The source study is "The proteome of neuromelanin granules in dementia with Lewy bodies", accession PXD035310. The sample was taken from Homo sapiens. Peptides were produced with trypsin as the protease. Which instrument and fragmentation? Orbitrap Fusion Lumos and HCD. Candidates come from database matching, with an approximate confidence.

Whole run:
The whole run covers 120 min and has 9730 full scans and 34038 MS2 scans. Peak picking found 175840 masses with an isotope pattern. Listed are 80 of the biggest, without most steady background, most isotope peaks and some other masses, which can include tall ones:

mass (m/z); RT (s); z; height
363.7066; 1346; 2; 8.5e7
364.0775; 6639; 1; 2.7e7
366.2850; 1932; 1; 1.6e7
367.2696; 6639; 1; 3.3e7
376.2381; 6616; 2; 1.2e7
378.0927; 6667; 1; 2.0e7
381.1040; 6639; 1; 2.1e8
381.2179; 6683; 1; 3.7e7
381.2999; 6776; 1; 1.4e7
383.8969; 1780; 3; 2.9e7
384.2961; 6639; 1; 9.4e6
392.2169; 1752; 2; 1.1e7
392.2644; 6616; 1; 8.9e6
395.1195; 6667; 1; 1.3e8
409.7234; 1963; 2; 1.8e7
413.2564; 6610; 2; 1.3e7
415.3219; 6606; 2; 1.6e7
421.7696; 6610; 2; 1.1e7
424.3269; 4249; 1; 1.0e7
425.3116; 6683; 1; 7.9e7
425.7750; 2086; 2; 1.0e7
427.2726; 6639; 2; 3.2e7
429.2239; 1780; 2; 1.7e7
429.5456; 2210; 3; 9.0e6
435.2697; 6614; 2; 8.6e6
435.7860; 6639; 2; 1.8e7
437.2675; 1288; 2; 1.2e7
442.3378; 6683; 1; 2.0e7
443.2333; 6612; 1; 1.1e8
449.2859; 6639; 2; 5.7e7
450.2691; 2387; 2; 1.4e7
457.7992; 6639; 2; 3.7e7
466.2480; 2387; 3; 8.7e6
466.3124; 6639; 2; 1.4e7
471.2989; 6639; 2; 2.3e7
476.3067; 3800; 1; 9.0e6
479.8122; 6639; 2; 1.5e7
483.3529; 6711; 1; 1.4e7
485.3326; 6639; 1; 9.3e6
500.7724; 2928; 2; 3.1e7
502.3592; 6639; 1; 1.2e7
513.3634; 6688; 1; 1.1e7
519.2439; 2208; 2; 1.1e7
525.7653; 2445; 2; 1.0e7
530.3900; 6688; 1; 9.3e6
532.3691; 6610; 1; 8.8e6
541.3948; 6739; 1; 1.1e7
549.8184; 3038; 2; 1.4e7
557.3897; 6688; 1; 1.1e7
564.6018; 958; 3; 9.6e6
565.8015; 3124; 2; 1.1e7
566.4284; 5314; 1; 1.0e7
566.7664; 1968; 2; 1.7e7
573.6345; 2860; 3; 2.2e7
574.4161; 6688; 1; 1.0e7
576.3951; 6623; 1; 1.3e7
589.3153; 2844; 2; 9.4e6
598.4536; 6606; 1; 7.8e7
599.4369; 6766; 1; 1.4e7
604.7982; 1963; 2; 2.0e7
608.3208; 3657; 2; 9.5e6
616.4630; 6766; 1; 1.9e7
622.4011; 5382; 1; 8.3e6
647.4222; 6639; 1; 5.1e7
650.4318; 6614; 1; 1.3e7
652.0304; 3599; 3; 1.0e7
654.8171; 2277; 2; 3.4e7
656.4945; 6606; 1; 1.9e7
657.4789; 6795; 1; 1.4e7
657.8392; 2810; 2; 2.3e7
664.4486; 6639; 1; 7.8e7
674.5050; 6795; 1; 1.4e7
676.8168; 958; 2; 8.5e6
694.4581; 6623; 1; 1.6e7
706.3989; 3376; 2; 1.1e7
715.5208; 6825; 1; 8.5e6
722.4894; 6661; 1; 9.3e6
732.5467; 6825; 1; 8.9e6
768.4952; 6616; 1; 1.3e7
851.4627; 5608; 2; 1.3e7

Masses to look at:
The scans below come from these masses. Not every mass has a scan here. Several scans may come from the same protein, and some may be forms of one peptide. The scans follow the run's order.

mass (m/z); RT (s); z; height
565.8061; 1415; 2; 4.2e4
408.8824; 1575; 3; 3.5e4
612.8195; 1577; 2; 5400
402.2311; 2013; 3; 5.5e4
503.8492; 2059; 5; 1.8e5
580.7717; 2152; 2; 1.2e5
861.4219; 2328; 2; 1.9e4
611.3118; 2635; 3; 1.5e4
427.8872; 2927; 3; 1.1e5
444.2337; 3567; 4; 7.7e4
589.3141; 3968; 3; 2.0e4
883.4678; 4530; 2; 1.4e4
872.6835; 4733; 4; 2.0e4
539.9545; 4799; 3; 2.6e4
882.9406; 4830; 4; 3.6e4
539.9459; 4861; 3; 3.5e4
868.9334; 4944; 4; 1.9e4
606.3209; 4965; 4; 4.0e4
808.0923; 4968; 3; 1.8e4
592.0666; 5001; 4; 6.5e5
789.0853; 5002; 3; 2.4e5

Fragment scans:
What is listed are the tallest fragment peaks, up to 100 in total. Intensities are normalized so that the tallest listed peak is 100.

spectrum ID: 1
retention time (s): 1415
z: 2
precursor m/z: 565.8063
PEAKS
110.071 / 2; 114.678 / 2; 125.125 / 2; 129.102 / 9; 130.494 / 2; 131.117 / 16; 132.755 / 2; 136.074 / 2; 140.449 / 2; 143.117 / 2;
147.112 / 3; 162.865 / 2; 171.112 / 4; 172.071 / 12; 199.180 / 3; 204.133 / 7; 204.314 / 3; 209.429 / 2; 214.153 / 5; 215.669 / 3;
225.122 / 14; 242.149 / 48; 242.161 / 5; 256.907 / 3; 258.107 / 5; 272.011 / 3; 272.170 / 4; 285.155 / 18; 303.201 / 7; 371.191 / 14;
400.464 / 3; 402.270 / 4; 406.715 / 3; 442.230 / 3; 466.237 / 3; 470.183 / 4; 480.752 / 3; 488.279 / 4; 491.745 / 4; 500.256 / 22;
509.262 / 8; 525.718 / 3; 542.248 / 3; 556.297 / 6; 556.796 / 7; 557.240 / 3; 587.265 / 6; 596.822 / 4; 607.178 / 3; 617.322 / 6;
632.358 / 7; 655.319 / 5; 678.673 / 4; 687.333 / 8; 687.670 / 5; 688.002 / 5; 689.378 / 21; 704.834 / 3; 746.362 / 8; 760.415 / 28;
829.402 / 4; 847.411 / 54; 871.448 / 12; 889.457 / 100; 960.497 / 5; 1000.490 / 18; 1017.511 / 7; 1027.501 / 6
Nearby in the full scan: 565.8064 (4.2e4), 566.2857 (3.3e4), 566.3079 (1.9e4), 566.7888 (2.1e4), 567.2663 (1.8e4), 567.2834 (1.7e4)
ID: not identified

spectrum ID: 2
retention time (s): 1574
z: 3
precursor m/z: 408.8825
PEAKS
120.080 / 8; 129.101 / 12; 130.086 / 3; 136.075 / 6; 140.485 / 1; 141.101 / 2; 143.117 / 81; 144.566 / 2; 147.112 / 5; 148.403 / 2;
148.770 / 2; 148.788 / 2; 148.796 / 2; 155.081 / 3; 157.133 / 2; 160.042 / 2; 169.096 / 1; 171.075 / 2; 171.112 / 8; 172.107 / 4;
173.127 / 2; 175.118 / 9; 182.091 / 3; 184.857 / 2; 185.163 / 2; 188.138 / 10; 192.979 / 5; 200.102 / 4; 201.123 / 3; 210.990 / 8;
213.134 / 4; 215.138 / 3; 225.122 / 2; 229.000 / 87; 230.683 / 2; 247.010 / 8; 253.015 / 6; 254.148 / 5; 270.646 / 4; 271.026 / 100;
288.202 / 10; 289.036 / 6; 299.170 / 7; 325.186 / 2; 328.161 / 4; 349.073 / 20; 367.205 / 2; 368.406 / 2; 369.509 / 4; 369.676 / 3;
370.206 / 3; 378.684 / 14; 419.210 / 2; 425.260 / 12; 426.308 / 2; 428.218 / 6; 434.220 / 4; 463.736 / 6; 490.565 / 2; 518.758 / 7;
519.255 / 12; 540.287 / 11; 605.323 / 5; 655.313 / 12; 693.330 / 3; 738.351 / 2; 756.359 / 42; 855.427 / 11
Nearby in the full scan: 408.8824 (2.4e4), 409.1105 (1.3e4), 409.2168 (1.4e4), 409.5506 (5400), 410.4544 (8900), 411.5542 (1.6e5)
ID: [Carbamidomethyl]-LQAVTDDHIR (prob. 0.90)
Marked peaks: y1 at 175.118; y2 at 288.202; y3 at 425.260; y3 2+ at 213.134; y4 at 540.287; y4 2+ at 270.646; y5 at 655.313; y5 2+ at 328.161; y6 at 756.359; y6 2+ at 378.684; y7 at 855.427; y7 2+ at 428.218; y8 2+ at 463.736; b1 at 171.112; b2 at 299.170; b3 at 370.206; y6-H2O at 738.351; y6-H2O 2+ at 369.676; y7-H2O 2+ at 419.210; y9-H2O 2+ at 518.758; y9-NH3 2+ at 519.255; a1 at 143.117; internal QA-CO at 172.107; internal VT-CO at 173.127; internal QA at 200.102; internal VT at 201.123

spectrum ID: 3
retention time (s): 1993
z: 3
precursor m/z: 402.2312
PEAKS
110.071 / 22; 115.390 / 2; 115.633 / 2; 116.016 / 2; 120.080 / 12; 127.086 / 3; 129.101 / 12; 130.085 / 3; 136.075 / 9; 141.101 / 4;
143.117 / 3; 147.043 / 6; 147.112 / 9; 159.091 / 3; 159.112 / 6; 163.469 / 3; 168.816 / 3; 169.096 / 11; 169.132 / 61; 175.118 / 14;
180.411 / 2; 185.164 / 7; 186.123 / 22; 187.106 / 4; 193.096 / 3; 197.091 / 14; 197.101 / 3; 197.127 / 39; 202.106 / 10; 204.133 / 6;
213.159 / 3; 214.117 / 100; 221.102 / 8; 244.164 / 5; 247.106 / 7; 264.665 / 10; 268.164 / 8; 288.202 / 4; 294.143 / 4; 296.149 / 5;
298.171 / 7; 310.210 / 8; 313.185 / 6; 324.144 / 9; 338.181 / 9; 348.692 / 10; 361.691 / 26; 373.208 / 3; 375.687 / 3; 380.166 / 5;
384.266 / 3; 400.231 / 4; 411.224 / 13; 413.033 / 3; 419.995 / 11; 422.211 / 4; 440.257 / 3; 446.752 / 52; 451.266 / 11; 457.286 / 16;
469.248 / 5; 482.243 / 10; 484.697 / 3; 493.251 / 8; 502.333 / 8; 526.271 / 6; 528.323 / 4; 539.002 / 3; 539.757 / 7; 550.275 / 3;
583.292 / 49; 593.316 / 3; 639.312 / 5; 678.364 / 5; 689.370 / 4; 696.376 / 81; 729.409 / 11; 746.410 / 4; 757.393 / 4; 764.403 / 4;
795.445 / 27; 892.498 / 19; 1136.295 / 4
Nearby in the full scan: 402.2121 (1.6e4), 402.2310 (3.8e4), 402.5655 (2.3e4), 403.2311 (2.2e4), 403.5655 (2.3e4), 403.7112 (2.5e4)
ID: VNVPVIGGH[Carbamidomethyl]AGK (prob. 0.75); else none of these (prob. 0.25)
Marked peaks: y1 at 147.112; y2 at 204.133; y4 at 469.248; y5 at 526.271; y6 at 583.292; y7 at 696.376; y7 2+ at 348.692; y8 at 795.445; y9 at 892.498; y9 2+ at 446.752; y9 3+ at 298.171; b2 at 214.117; b3 at 313.185; y1-H2O at 129.101; y1-NH3 at 130.085; y2-NH3 at 187.106; b2-NH3 at 197.091; a2 at 186.123; internal VP-CO at 169.132; internal VI-CO at 185.164; internal VP at 197.127; internal VI at 213.159; internal PVI at 310.210; internal GGH[Carbamidomethyl]A at 380.166; internal IGGH[Carbamidomethyl] at 422.211; imm. H at 110.071

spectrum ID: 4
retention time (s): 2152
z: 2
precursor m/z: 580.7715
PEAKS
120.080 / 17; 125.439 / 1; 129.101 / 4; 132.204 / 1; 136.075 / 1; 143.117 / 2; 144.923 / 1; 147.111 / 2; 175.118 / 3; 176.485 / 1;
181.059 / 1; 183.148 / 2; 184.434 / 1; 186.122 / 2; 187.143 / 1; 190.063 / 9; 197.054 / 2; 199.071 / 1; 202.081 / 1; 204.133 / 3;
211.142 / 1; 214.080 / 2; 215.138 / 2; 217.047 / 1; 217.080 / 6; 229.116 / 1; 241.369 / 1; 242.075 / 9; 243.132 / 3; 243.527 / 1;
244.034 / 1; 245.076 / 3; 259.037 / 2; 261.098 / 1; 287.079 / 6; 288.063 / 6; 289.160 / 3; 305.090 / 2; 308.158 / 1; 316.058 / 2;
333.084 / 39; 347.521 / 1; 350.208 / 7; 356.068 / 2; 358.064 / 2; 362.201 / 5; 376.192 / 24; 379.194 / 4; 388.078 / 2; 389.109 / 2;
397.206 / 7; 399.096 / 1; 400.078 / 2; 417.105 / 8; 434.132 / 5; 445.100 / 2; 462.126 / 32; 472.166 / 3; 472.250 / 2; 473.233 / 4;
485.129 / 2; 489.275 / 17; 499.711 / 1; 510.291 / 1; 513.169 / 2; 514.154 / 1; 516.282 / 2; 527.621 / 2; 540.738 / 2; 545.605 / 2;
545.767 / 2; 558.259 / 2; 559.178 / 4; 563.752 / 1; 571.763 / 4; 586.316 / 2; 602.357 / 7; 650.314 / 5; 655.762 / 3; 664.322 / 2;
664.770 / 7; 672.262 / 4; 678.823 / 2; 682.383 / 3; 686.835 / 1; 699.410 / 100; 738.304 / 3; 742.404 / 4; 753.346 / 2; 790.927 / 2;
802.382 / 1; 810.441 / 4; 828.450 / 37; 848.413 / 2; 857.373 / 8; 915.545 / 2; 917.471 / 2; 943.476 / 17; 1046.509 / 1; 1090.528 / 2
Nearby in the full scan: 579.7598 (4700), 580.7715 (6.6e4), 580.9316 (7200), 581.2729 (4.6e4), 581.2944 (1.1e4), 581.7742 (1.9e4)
ID: [Carbamidomethyl]-C[Carbamidomethyl]DEPILSNR (prob. 0.90)
Marked peaks: y1 at 175.118; y2 at 289.160; y3 at 376.192; y4 at 489.275; y5 at 602.357; y6 at 699.410; y6 2+ at 350.208; y7 at 828.450; y8 at 943.476; b2 at 333.084; b3 at 462.126; b4 at 559.178; b5 at 672.262; y6-NH3 at 682.383; y7-H2O at 810.441; a1 at 190.063; a2 at 305.090; a3 at 434.132; precursor-H2O 2+ at 571.763; internal PI-CO at 183.148; internal SN at 202.081; internal PI at 211.142; internal DE-CO at 217.080; internal DE at 245.076

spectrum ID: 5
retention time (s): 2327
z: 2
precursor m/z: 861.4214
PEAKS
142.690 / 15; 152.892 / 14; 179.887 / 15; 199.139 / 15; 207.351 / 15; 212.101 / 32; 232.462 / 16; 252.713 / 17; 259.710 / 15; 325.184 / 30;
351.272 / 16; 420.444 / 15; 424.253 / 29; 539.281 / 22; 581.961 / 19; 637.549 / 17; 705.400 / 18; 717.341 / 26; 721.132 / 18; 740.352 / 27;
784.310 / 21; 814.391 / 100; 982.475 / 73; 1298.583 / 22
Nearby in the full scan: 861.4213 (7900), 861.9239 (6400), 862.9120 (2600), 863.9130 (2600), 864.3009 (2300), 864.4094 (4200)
ID: [Carbamidomethyl]-PGLVDSNPAPPESQEK (prob. 0.40); else none of these (prob. 0.60)
Marked peaks: y6 at 717.341; y7 at 814.391; y9 at 982.475; y12 at 1298.583; b2 at 212.101; b3 at 325.184; b4 at 424.253; b5 at 539.281; b7 at 740.352

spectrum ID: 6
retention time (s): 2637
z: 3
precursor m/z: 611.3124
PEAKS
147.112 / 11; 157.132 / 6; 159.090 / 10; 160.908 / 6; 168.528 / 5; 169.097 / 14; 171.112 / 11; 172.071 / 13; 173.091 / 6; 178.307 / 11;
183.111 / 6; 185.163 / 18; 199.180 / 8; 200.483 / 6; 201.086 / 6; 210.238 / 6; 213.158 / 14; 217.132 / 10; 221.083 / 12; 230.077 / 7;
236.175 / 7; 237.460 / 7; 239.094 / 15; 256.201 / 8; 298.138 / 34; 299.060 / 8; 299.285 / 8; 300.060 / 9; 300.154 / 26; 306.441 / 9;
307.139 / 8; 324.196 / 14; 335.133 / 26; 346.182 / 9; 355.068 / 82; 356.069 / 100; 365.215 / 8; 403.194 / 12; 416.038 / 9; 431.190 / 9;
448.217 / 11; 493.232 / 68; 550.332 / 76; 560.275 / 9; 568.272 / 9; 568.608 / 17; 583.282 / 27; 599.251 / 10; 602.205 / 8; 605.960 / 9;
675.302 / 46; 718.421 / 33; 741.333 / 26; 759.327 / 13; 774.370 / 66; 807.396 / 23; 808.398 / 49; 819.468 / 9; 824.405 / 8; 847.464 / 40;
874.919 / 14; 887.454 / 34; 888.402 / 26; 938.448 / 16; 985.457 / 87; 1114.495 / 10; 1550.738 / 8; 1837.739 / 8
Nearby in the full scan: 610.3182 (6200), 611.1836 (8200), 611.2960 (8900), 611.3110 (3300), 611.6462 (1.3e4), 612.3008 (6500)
ID: [Carbamidomethyl]-KPAPVPAEPFDNTTYK (prob. 0.20); else K[Carbamidomethyl]PAPVPAEPFDNTTYK (prob. 0.15); else none of these (prob. 0.65)
Marked peaks for the first candidate: y1 at 147.112; y6 at 741.333; y7 at 888.402; y8 at 985.457; y8 2+ at 493.232; y9 at 1114.495; b5 at 550.332; b6 2+ at 324.196; b7 at 718.421; b8 at 847.464; b3-NH3 2+ at 169.097; b4-H2O 2+ at 217.132; a8 at 819.468; internal PAE at 298.138; internal PAPV at 365.215

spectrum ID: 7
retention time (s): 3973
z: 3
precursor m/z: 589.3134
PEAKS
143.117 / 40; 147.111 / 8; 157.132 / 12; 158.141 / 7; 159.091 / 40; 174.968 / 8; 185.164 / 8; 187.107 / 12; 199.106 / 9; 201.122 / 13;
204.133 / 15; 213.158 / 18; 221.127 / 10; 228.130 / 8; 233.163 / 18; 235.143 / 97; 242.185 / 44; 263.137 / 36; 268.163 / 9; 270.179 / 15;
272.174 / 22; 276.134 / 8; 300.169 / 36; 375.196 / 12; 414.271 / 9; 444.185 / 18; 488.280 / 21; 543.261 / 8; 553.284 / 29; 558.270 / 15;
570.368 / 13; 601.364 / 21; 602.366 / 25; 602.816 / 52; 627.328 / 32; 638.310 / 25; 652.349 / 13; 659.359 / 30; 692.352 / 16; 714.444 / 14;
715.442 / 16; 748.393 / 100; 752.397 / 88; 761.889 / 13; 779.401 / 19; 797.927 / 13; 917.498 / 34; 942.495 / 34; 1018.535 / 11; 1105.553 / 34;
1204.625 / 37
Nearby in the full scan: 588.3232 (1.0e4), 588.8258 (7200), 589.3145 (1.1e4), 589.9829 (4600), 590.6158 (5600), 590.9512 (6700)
ID: no confident match

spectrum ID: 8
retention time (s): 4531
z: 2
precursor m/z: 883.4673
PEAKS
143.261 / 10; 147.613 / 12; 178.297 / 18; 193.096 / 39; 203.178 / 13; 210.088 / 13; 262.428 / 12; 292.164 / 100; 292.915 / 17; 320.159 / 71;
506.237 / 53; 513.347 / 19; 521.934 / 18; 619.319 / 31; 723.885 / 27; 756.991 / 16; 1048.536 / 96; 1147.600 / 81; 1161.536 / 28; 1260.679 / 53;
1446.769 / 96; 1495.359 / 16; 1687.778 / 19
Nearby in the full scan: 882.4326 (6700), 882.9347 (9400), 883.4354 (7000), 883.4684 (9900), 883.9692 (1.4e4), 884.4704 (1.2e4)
ID: [Carbamidomethyl]-YVWLVYEQDRPLK (prob. 0.35); else none of these (prob. 0.65)
Marked peaks: y4 at 513.347; y8 at 1048.536; y9 at 1147.600; y10 at 1260.679; y11 at 1446.769; y11 2+ at 723.885; b2 at 320.159; b3 at 506.237; b4 at 619.319; a1 at 193.096; a2 at 292.164

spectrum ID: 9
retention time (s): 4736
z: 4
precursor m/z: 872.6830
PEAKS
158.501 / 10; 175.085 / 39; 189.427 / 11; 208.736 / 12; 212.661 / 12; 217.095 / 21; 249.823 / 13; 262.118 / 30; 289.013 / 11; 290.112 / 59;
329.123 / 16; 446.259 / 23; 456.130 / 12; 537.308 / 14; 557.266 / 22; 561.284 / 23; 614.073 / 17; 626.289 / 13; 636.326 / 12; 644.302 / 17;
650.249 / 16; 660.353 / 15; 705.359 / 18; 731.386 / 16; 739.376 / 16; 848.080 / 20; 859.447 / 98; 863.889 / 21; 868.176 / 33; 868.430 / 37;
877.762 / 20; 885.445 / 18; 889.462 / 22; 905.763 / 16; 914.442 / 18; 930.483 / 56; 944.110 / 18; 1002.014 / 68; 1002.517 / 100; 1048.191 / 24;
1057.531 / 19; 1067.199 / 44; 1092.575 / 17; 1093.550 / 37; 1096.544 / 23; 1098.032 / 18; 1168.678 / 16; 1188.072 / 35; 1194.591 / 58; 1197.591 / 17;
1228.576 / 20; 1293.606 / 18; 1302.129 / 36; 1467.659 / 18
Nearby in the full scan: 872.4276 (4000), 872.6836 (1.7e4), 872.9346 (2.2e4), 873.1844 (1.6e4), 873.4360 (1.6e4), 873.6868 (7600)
ID: W[Oxidation]SGPLSLQEVDEQPQHPLHVTYAGAAVDELGK (prob. 0.75); else none of these (prob. 0.25)
Marked peaks: y4 at 446.259; y5 at 561.284; y6 at 660.353; y7 at 731.386; y9 at 859.447; y10 at 930.483; y11 at 1093.550; y12 at 1194.591; y17 2+ at 889.462; y19 2+ at 1002.014; y22 2+ at 1188.072; y24 2+ at 1302.129; y24 3+ at 868.430; b2 at 290.112; b5 at 557.266; b6 at 644.302; b8 at 885.445; b11 at 1228.576; b19 2+ at 1098.032; y20-NH3 2+ at 1057.531; y24-NH3 2+ at 1293.606; b3-H2O at 329.123; b6-H2O at 626.289; b7-H2O at 739.376; b13-H2O at 1467.659; a1 at 175.085; a2 at 262.118; precursor-H2O 4+ at 868.176; y19 2+ iso1 at 1002.517

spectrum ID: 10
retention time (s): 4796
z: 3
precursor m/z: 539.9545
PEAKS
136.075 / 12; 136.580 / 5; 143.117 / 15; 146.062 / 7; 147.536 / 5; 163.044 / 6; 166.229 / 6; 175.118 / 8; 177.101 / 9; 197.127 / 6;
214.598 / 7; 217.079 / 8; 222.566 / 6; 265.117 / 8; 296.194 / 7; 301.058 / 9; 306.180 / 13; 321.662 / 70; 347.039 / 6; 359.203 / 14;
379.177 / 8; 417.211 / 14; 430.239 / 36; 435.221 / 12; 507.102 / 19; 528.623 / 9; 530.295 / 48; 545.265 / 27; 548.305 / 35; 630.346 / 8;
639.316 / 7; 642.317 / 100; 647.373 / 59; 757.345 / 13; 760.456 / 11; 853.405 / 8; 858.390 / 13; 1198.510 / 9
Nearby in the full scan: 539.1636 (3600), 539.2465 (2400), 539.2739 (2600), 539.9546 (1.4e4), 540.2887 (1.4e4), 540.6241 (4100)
ID: [Carbamidomethyl]-LYTLVLTDPDAPSR (prob. 0.75); else none of these (prob. 0.25)
Marked peaks: y1 at 175.118; y3 at 359.203; y4 at 430.239; y5 at 545.265; y6 at 642.317; y6 2+ at 321.662; y7 at 757.345; y7 2+ at 379.177; y8 at 858.390; b3 at 435.221; b4 at 548.305; b5 at 647.373; b6 at 760.456; b3-H2O at 417.211; b4-H2O at 530.295; a1 at 143.117; a2 at 306.180; internal TD at 217.079; internal YT at 265.117; imm. Y at 136.075

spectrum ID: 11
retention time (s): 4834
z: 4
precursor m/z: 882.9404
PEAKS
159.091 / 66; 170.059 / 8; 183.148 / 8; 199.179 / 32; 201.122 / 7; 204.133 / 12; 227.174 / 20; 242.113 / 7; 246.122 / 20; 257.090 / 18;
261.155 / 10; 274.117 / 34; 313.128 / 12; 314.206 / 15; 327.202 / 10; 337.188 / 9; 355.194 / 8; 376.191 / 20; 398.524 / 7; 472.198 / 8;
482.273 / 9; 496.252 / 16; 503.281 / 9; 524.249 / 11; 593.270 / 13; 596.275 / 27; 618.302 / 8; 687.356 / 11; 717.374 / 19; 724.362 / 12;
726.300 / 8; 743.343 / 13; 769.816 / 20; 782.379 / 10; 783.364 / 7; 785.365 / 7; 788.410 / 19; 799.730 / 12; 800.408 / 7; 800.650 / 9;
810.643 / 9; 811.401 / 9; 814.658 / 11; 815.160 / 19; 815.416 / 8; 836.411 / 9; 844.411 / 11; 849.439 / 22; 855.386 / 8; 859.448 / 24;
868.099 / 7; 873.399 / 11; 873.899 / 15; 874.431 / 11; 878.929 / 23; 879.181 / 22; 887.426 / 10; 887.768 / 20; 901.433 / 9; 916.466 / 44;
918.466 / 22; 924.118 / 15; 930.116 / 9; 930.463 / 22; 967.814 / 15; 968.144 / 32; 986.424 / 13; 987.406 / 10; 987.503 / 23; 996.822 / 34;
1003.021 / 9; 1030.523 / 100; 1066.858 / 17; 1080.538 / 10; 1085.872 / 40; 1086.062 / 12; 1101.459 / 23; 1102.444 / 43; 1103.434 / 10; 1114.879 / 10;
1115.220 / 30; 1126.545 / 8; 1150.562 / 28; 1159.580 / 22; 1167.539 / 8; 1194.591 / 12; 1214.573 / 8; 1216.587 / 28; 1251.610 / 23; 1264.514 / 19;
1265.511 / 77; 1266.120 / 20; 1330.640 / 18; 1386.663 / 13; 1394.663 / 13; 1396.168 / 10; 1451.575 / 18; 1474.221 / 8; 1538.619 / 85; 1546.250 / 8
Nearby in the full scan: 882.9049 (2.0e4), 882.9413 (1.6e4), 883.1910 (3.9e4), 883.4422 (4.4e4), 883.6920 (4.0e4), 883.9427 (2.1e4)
ID: WSGPLSLQEVDEQPQHPLHVTYAGAAVDELGK[Carbamidomethyl] (prob. 0.45); else WSGPLSLQEVDEQPQHPLHVTYAGAAVDE[Carbamidomethyl]LGK (prob. 0.25); else none of these (prob. 0.30)
Marked peaks for the first candidate: y1 at 204.133; y2 at 261.155; y4 at 503.281; y5 at 618.302; y6 at 717.374; y7 at 788.410; y8 at 859.448; y9 at 916.466; y10 at 987.503; y11 at 1150.562; y12 at 1251.610; y16 2+ at 849.439; y19 2+ at 1030.523; y19 3+ at 687.356; y22 2+ at 1216.587; y22 3+ at 811.401; y23 2+ at 1266.120; y23 3+ at 844.411; y24 2+ at 1330.640; y24 3+ at 887.426; y25 2+ at 1394.663; y25 3+ at 930.116; y26 3+ at 967.814; y27 3+ at 996.822; y29 3+ at 1066.858; y30 3+ at 1085.872; y30 4+ at 814.658; y31 3+ at 1114.879; y31 4+ at 836.411; b2 at 274.117; b3-H2O at 313.128; b10-NH3 at 1080.538; a2 at 246.122; internal LS at 201.122; internal SGP at 242.113; internal LSL at 314.206; internal SGPL at 355.194; internal QEVD at 472.198; imm. W at 159.091; y24 3+ iso1 at 887.768; y26 3+ iso1 at 968.144; y31 3+ iso1 at 1115.220

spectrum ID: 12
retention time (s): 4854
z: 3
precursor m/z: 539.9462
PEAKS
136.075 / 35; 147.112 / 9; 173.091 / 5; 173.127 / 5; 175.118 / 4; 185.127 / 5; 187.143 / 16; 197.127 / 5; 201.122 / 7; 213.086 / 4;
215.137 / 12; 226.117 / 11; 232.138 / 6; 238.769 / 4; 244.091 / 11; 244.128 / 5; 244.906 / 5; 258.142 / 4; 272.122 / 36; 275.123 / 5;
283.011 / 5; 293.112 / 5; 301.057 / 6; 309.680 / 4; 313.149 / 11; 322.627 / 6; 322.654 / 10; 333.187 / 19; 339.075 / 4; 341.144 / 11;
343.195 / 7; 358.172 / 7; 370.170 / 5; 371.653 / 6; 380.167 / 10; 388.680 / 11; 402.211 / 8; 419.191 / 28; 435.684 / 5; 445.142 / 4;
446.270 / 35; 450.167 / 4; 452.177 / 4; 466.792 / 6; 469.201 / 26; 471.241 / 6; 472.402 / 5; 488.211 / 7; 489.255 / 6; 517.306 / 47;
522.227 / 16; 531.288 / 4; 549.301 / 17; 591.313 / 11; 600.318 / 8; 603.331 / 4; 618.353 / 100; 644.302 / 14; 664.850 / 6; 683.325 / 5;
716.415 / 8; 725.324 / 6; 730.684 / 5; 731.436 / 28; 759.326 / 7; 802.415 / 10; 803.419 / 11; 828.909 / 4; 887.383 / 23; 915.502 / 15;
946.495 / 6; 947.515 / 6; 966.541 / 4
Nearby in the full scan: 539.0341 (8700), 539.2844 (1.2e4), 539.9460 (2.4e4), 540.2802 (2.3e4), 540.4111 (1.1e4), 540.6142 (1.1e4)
ID: [Carbamidomethyl]-VDFPQDQLTALTGR (prob. 0.65); else VD[Carbamidomethyl]FPQDQLTALTGR (prob. 0.05); else none of these (prob. 0.30)
Marked peaks for the first candidate: y1 at 175.118; y2 at 232.138; y3 at 333.187; y4 at 446.270; y5 at 517.306; y6 at 618.353; y6 2+ at 309.680; y7 at 731.436; y11 2+ at 600.318; b2 at 272.122; b3 at 419.191; b5 at 644.302; b6 at 759.326; b7 at 887.383; y11-H2O 2+ at 591.313; y12-H2O 2+ at 664.850; a2 at 244.128; internal TA at 173.091; internal AL at 185.127; internal LT-CO at 187.143; internal LT-H2O at 197.127; internal LT at 215.137; internal PQ at 226.117; internal QD at 244.091; internal PQD at 341.144; internal QLT at 343.195; internal PQDQ at 469.201; internal DFPQ at 488.211

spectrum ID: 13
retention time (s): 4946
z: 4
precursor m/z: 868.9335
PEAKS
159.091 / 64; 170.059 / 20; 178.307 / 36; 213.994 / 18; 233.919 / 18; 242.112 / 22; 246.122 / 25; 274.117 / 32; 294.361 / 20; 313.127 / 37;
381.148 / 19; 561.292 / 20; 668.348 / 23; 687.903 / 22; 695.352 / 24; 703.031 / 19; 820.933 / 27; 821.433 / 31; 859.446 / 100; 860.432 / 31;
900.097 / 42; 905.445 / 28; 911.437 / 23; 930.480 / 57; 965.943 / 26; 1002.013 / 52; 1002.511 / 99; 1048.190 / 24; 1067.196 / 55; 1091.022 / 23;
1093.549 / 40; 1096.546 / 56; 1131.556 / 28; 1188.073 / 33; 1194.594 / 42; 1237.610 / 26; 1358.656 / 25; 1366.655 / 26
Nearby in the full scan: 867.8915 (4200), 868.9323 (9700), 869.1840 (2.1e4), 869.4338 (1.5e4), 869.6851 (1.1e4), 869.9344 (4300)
ID: WSGPLSLQEVDEQPQHPLHVTYAGAAVDELGK at M+1 (prob. 0.60); else WSGPLSLQ[Deamidated]EVDEQPQHPLHVTYAGAAVDELGK (prob. 0.25); else none of these (prob. 0.15)
Marked peaks for the first candidate: y5 at 561.292; y9 at 859.446; y10 at 930.480; y11 at 1093.549; y12 at 1194.594; y16 2+ at 820.933; y19 2+ at 1002.013; y19 3+ at 668.348; y22 2+ at 1188.073; y23 2+ at 1237.610; b2 at 274.117; b3-H2O at 313.127; a2 at 246.122; internal SGP at 242.112; imm. W at 159.091; y16 2+ iso1 at 821.433; y19 2+ iso1 at 1002.511

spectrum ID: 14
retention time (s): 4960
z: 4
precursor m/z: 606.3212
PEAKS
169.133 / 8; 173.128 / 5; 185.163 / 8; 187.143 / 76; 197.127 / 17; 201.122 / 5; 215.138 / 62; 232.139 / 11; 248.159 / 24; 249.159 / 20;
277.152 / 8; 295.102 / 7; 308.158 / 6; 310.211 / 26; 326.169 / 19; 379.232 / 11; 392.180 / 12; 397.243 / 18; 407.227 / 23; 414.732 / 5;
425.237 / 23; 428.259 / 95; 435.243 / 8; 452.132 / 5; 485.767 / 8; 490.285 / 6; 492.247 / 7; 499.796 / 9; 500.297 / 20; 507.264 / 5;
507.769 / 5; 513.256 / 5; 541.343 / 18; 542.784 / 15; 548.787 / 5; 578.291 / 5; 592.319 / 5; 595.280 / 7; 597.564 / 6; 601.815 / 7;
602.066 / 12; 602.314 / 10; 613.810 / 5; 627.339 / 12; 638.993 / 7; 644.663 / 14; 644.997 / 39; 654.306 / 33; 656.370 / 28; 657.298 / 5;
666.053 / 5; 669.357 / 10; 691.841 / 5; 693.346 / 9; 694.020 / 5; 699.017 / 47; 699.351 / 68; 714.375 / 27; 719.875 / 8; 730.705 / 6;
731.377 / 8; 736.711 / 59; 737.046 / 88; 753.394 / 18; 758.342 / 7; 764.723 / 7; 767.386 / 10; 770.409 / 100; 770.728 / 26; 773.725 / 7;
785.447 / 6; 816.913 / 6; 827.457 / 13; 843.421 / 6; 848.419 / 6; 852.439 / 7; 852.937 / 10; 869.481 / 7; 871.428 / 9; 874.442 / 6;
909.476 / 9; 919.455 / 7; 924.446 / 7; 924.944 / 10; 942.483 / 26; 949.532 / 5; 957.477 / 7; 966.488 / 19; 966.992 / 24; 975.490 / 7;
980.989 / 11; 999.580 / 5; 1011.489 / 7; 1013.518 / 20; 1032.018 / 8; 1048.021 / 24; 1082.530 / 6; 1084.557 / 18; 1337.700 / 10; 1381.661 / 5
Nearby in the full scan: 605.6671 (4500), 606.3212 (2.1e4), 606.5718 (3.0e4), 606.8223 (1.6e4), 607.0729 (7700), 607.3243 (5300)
ID: LTLYDIAH[Carbamidomethyl]TPGVAADLSHIETK (prob. 0.85); else none of these (prob. 0.15)
Marked peaks: y2 at 248.159; y4 at 490.285; y5 at 627.339; y6 at 714.375; y7 at 827.457; y8 at 942.483; y9 at 1013.518; y9 2+ at 507.264; y10 at 1084.557; y10 2+ at 542.784; y11 2+ at 592.319; y13 at 1337.700; y13 2+ at 669.357; y14 2+ at 719.875; y15 2+ at 816.913; y16 2+ at 852.439; y18 2+ at 966.488; y18 3+ at 644.663; y19 2+ at 1048.021; y19 3+ at 699.017; y20 3+ at 736.711; b2 at 215.138; b18 2+ at 966.992; b18 3+ at 644.997; y16-H2O 2+ at 843.421; y18-H2O 2+ at 957.477; b2-H2O at 197.127; b3-H2O at 310.211; a2 at 187.143; precursor-H2O 4+ at 601.815; precursor-NH3 4+ at 602.066; internal LS-CO at 173.128; internal LS at 201.122; internal LY-CO at 249.159; internal LY at 277.152; internal LYD at 392.180; y9 2+ iso1 at 507.769; precursor-NH3 4+ iso1 at 602.314; y19 3+ iso1 at 699.351; y20 3+ iso1 at 737.046; y16 2+ iso1 at 852.937

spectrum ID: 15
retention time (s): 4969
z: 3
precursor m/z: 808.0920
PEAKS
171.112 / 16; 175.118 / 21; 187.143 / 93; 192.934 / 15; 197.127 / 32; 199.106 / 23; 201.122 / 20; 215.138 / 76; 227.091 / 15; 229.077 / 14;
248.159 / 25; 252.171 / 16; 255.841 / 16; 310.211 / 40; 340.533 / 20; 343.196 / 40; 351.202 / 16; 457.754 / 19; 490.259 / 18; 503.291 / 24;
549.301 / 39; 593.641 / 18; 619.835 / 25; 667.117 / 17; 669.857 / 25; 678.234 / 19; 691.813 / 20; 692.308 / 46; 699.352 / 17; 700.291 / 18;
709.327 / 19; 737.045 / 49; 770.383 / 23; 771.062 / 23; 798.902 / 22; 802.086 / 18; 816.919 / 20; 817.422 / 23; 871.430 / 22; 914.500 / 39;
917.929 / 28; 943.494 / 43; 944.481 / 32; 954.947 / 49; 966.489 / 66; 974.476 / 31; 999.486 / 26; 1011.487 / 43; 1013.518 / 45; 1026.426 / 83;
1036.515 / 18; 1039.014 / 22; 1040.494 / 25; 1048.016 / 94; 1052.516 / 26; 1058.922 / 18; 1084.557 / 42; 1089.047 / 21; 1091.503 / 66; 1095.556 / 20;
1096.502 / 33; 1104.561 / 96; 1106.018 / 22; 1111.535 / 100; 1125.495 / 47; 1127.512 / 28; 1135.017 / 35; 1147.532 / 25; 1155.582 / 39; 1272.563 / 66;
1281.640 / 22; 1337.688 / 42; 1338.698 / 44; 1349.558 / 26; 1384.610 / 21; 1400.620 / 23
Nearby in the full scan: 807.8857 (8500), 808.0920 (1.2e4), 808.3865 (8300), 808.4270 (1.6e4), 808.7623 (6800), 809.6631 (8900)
ID: LTLYDIAH[Carbamidomethyl]TPGVAADLSHIETK (prob. 0.35); else none of these (prob. 0.65)
Marked peaks: y2 at 248.159; y9 at 1013.518; y10 at 1084.557; y13 at 1337.688; y15 2+ at 816.919; y18 2+ at 966.489; y19 2+ at 1048.016; y20 2+ at 1104.561; b2 at 215.138; b12 at 1338.698; b12 2+ at 669.857; y19-H2O 2+ at 1039.014; y20-H2O 2+ at 1095.556; b2-H2O at 197.127; b3-H2O at 310.211; a2 at 187.143; precursor-H2O 3+ at 802.086; y15 2+ iso1 at 817.422

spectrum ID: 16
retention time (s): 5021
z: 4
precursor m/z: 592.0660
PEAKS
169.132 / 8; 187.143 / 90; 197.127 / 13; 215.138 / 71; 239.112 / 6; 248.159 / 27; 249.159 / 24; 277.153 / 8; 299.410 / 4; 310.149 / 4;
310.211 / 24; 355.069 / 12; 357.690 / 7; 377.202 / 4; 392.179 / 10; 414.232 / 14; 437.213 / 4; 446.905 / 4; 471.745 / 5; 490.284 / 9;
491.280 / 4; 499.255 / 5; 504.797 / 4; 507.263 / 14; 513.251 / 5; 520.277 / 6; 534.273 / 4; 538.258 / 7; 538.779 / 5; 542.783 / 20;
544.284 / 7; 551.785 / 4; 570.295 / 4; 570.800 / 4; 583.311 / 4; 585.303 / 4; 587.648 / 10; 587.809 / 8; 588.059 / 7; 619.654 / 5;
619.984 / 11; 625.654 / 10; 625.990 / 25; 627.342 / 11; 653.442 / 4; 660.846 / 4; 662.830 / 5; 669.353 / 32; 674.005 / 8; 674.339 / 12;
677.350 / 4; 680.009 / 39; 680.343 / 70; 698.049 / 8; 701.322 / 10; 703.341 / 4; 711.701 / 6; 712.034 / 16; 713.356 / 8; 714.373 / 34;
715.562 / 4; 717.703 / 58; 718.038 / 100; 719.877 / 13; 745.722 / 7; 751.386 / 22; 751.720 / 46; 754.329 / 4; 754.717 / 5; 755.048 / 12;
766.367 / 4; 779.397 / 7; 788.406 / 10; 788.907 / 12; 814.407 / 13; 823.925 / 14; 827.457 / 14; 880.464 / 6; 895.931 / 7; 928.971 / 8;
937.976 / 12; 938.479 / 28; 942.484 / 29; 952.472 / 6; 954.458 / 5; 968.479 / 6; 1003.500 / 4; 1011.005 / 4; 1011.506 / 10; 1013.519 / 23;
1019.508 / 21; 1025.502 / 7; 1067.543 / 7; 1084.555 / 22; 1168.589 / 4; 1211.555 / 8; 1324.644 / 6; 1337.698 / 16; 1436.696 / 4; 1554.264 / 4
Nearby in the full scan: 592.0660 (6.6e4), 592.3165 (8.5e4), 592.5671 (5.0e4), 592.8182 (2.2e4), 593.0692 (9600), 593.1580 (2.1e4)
Compared with scan 14, the neutral mass is about 57.02 Da lighter. The peaks in common include scan 14's y8, y9, y9 2+, y10, y10 2+, y13, y13 2+ and y14 2+. Moved by the same mass, divided by the ion's charge: scan 14's b18 2+ to 938.479, b18 3+ to 625.990, y15 2+ to 788.406, y16 2+ to 823.925, y18 2+ to 937.976.
ID: LTLYDIAHTPGVAADLSHIETK (prob. 0.99)
Marked peaks: y2 at 248.159; y3 at 377.202; y4 at 490.284; y5 at 627.342; y6 at 714.373; y6 2+ at 357.690; y7 at 827.457; y7 2+ at 414.232; y8 at 942.484; y8 2+ at 471.745; y9 at 1013.519; y9 2+ at 507.263; y10 at 1084.555; y10 2+ at 542.783; y13 at 1337.698; y13 2+ at 669.353; y14 2+ at 719.877; y15 2+ at 788.406; y16 2+ at 823.925; y17 2+ at 880.464; y18 2+ at 937.976; y18 3+ at 625.654; y19 2+ at 1019.508; y19 3+ at 680.009; y20 3+ at 717.703; y21 3+ at 751.386; b2 at 215.138; b4 at 491.280; b18 2+ at 938.479; b18 3+ at 625.990; y10-NH3 2+ at 534.273; y11-H2O 2+ at 583.311; y15-H2O 2+ at 779.397; y18-H2O 2+ at 928.971; y19-NH3 2+ at 1011.005; b2-H2O at 197.127; b3-H2O at 310.211; a2 at 187.143; precursor-NH3 4+ at 587.809; internal HT at 239.112; internal LY-CO at 249.159; internal LY at 277.153; internal AHT at 310.149; internal LYD at 392.179; internal DIAH at 437.213; precursor-NH3 4+ iso1 at 588.059; y19 3+ iso1 at 680.343; y20 3+ iso1 at 718.038; y21 3+ iso1 at 751.720; y15 2+ iso1 at 788.907

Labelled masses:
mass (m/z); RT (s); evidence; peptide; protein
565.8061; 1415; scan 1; no label; -
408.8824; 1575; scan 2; [Carbamidomethyl]-LQAVTDDHIR; BLVRB
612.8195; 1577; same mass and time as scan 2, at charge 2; [Carbamidomethyl]-LQAVTDDHIR; BLVRB
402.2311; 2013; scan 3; VNVPVIGGH[Carbamidomethyl]AGK (uncertain); MDH2, if the peptide is right
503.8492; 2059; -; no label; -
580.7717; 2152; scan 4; [Carbamidomethyl]-C[Carbamidomethyl]DEPILSNR; PEBP1
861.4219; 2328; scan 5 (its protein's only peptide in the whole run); [Carbamidomethyl]-PGLVDSNPAPPESQEK (only a guess); COX17, if the peptide is right (rests on one peptide)
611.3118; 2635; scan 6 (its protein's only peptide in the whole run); [Carbamidomethyl]-KPAPVPAEPFDNTTYK (only a guess); NDUFV3, if the peptide is right (rests on one peptide)
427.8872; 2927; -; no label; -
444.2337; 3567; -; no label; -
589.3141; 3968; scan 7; no label; -
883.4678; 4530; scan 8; [Carbamidomethyl]-YVWLVYEQDRPLK (only a guess); PEBP1, if the peptide is right
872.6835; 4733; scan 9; W[Oxidation]SGPLSLQEVDEQPQHPLHVTYAGAAVDELGK (uncertain); PEBP1, if the peptide is right
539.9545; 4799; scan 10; [Carbamidomethyl]-LYTLVLTDPDAPSR (uncertain); PEBP1, if the peptide is right
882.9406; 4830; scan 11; WSGPLSLQEVDEQPQHPLHVTYAGAAVDELGK[Carbamidomethyl] (only a guess); PEBP1, if the peptide is right
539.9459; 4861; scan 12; [Carbamidomethyl]-VDFPQDQLTALTGR (uncertain); MDH2, if the peptide is right
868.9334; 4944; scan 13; WSGPLSLQEVDEQPQHPLHVTYAGAAVDELGK at M+1 (uncertain); PEBP1
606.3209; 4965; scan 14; LTLYDIAH[Carbamidomethyl]TPGVAADLSHIETK; MDH2
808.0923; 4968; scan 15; LTLYDIAH[Carbamidomethyl]TPGVAADLSHIETK (only a guess); MDH2, if the peptide is right
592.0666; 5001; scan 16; LTLYDIAHTPGVAADLSHIETK; MDH2
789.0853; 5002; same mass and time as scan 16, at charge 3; LTLYDIAHTPGVAADLSHIETK; MDH2

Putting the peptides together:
- Scans 4 and 13: 2 peptides of Phosphatidylethanolamine-binding protein 1 (PEBP1, P30086). These scans cover residues 8-39 and 133-141 of its 187 residues. Scans 8, 9, 10 and 11 may belong here too.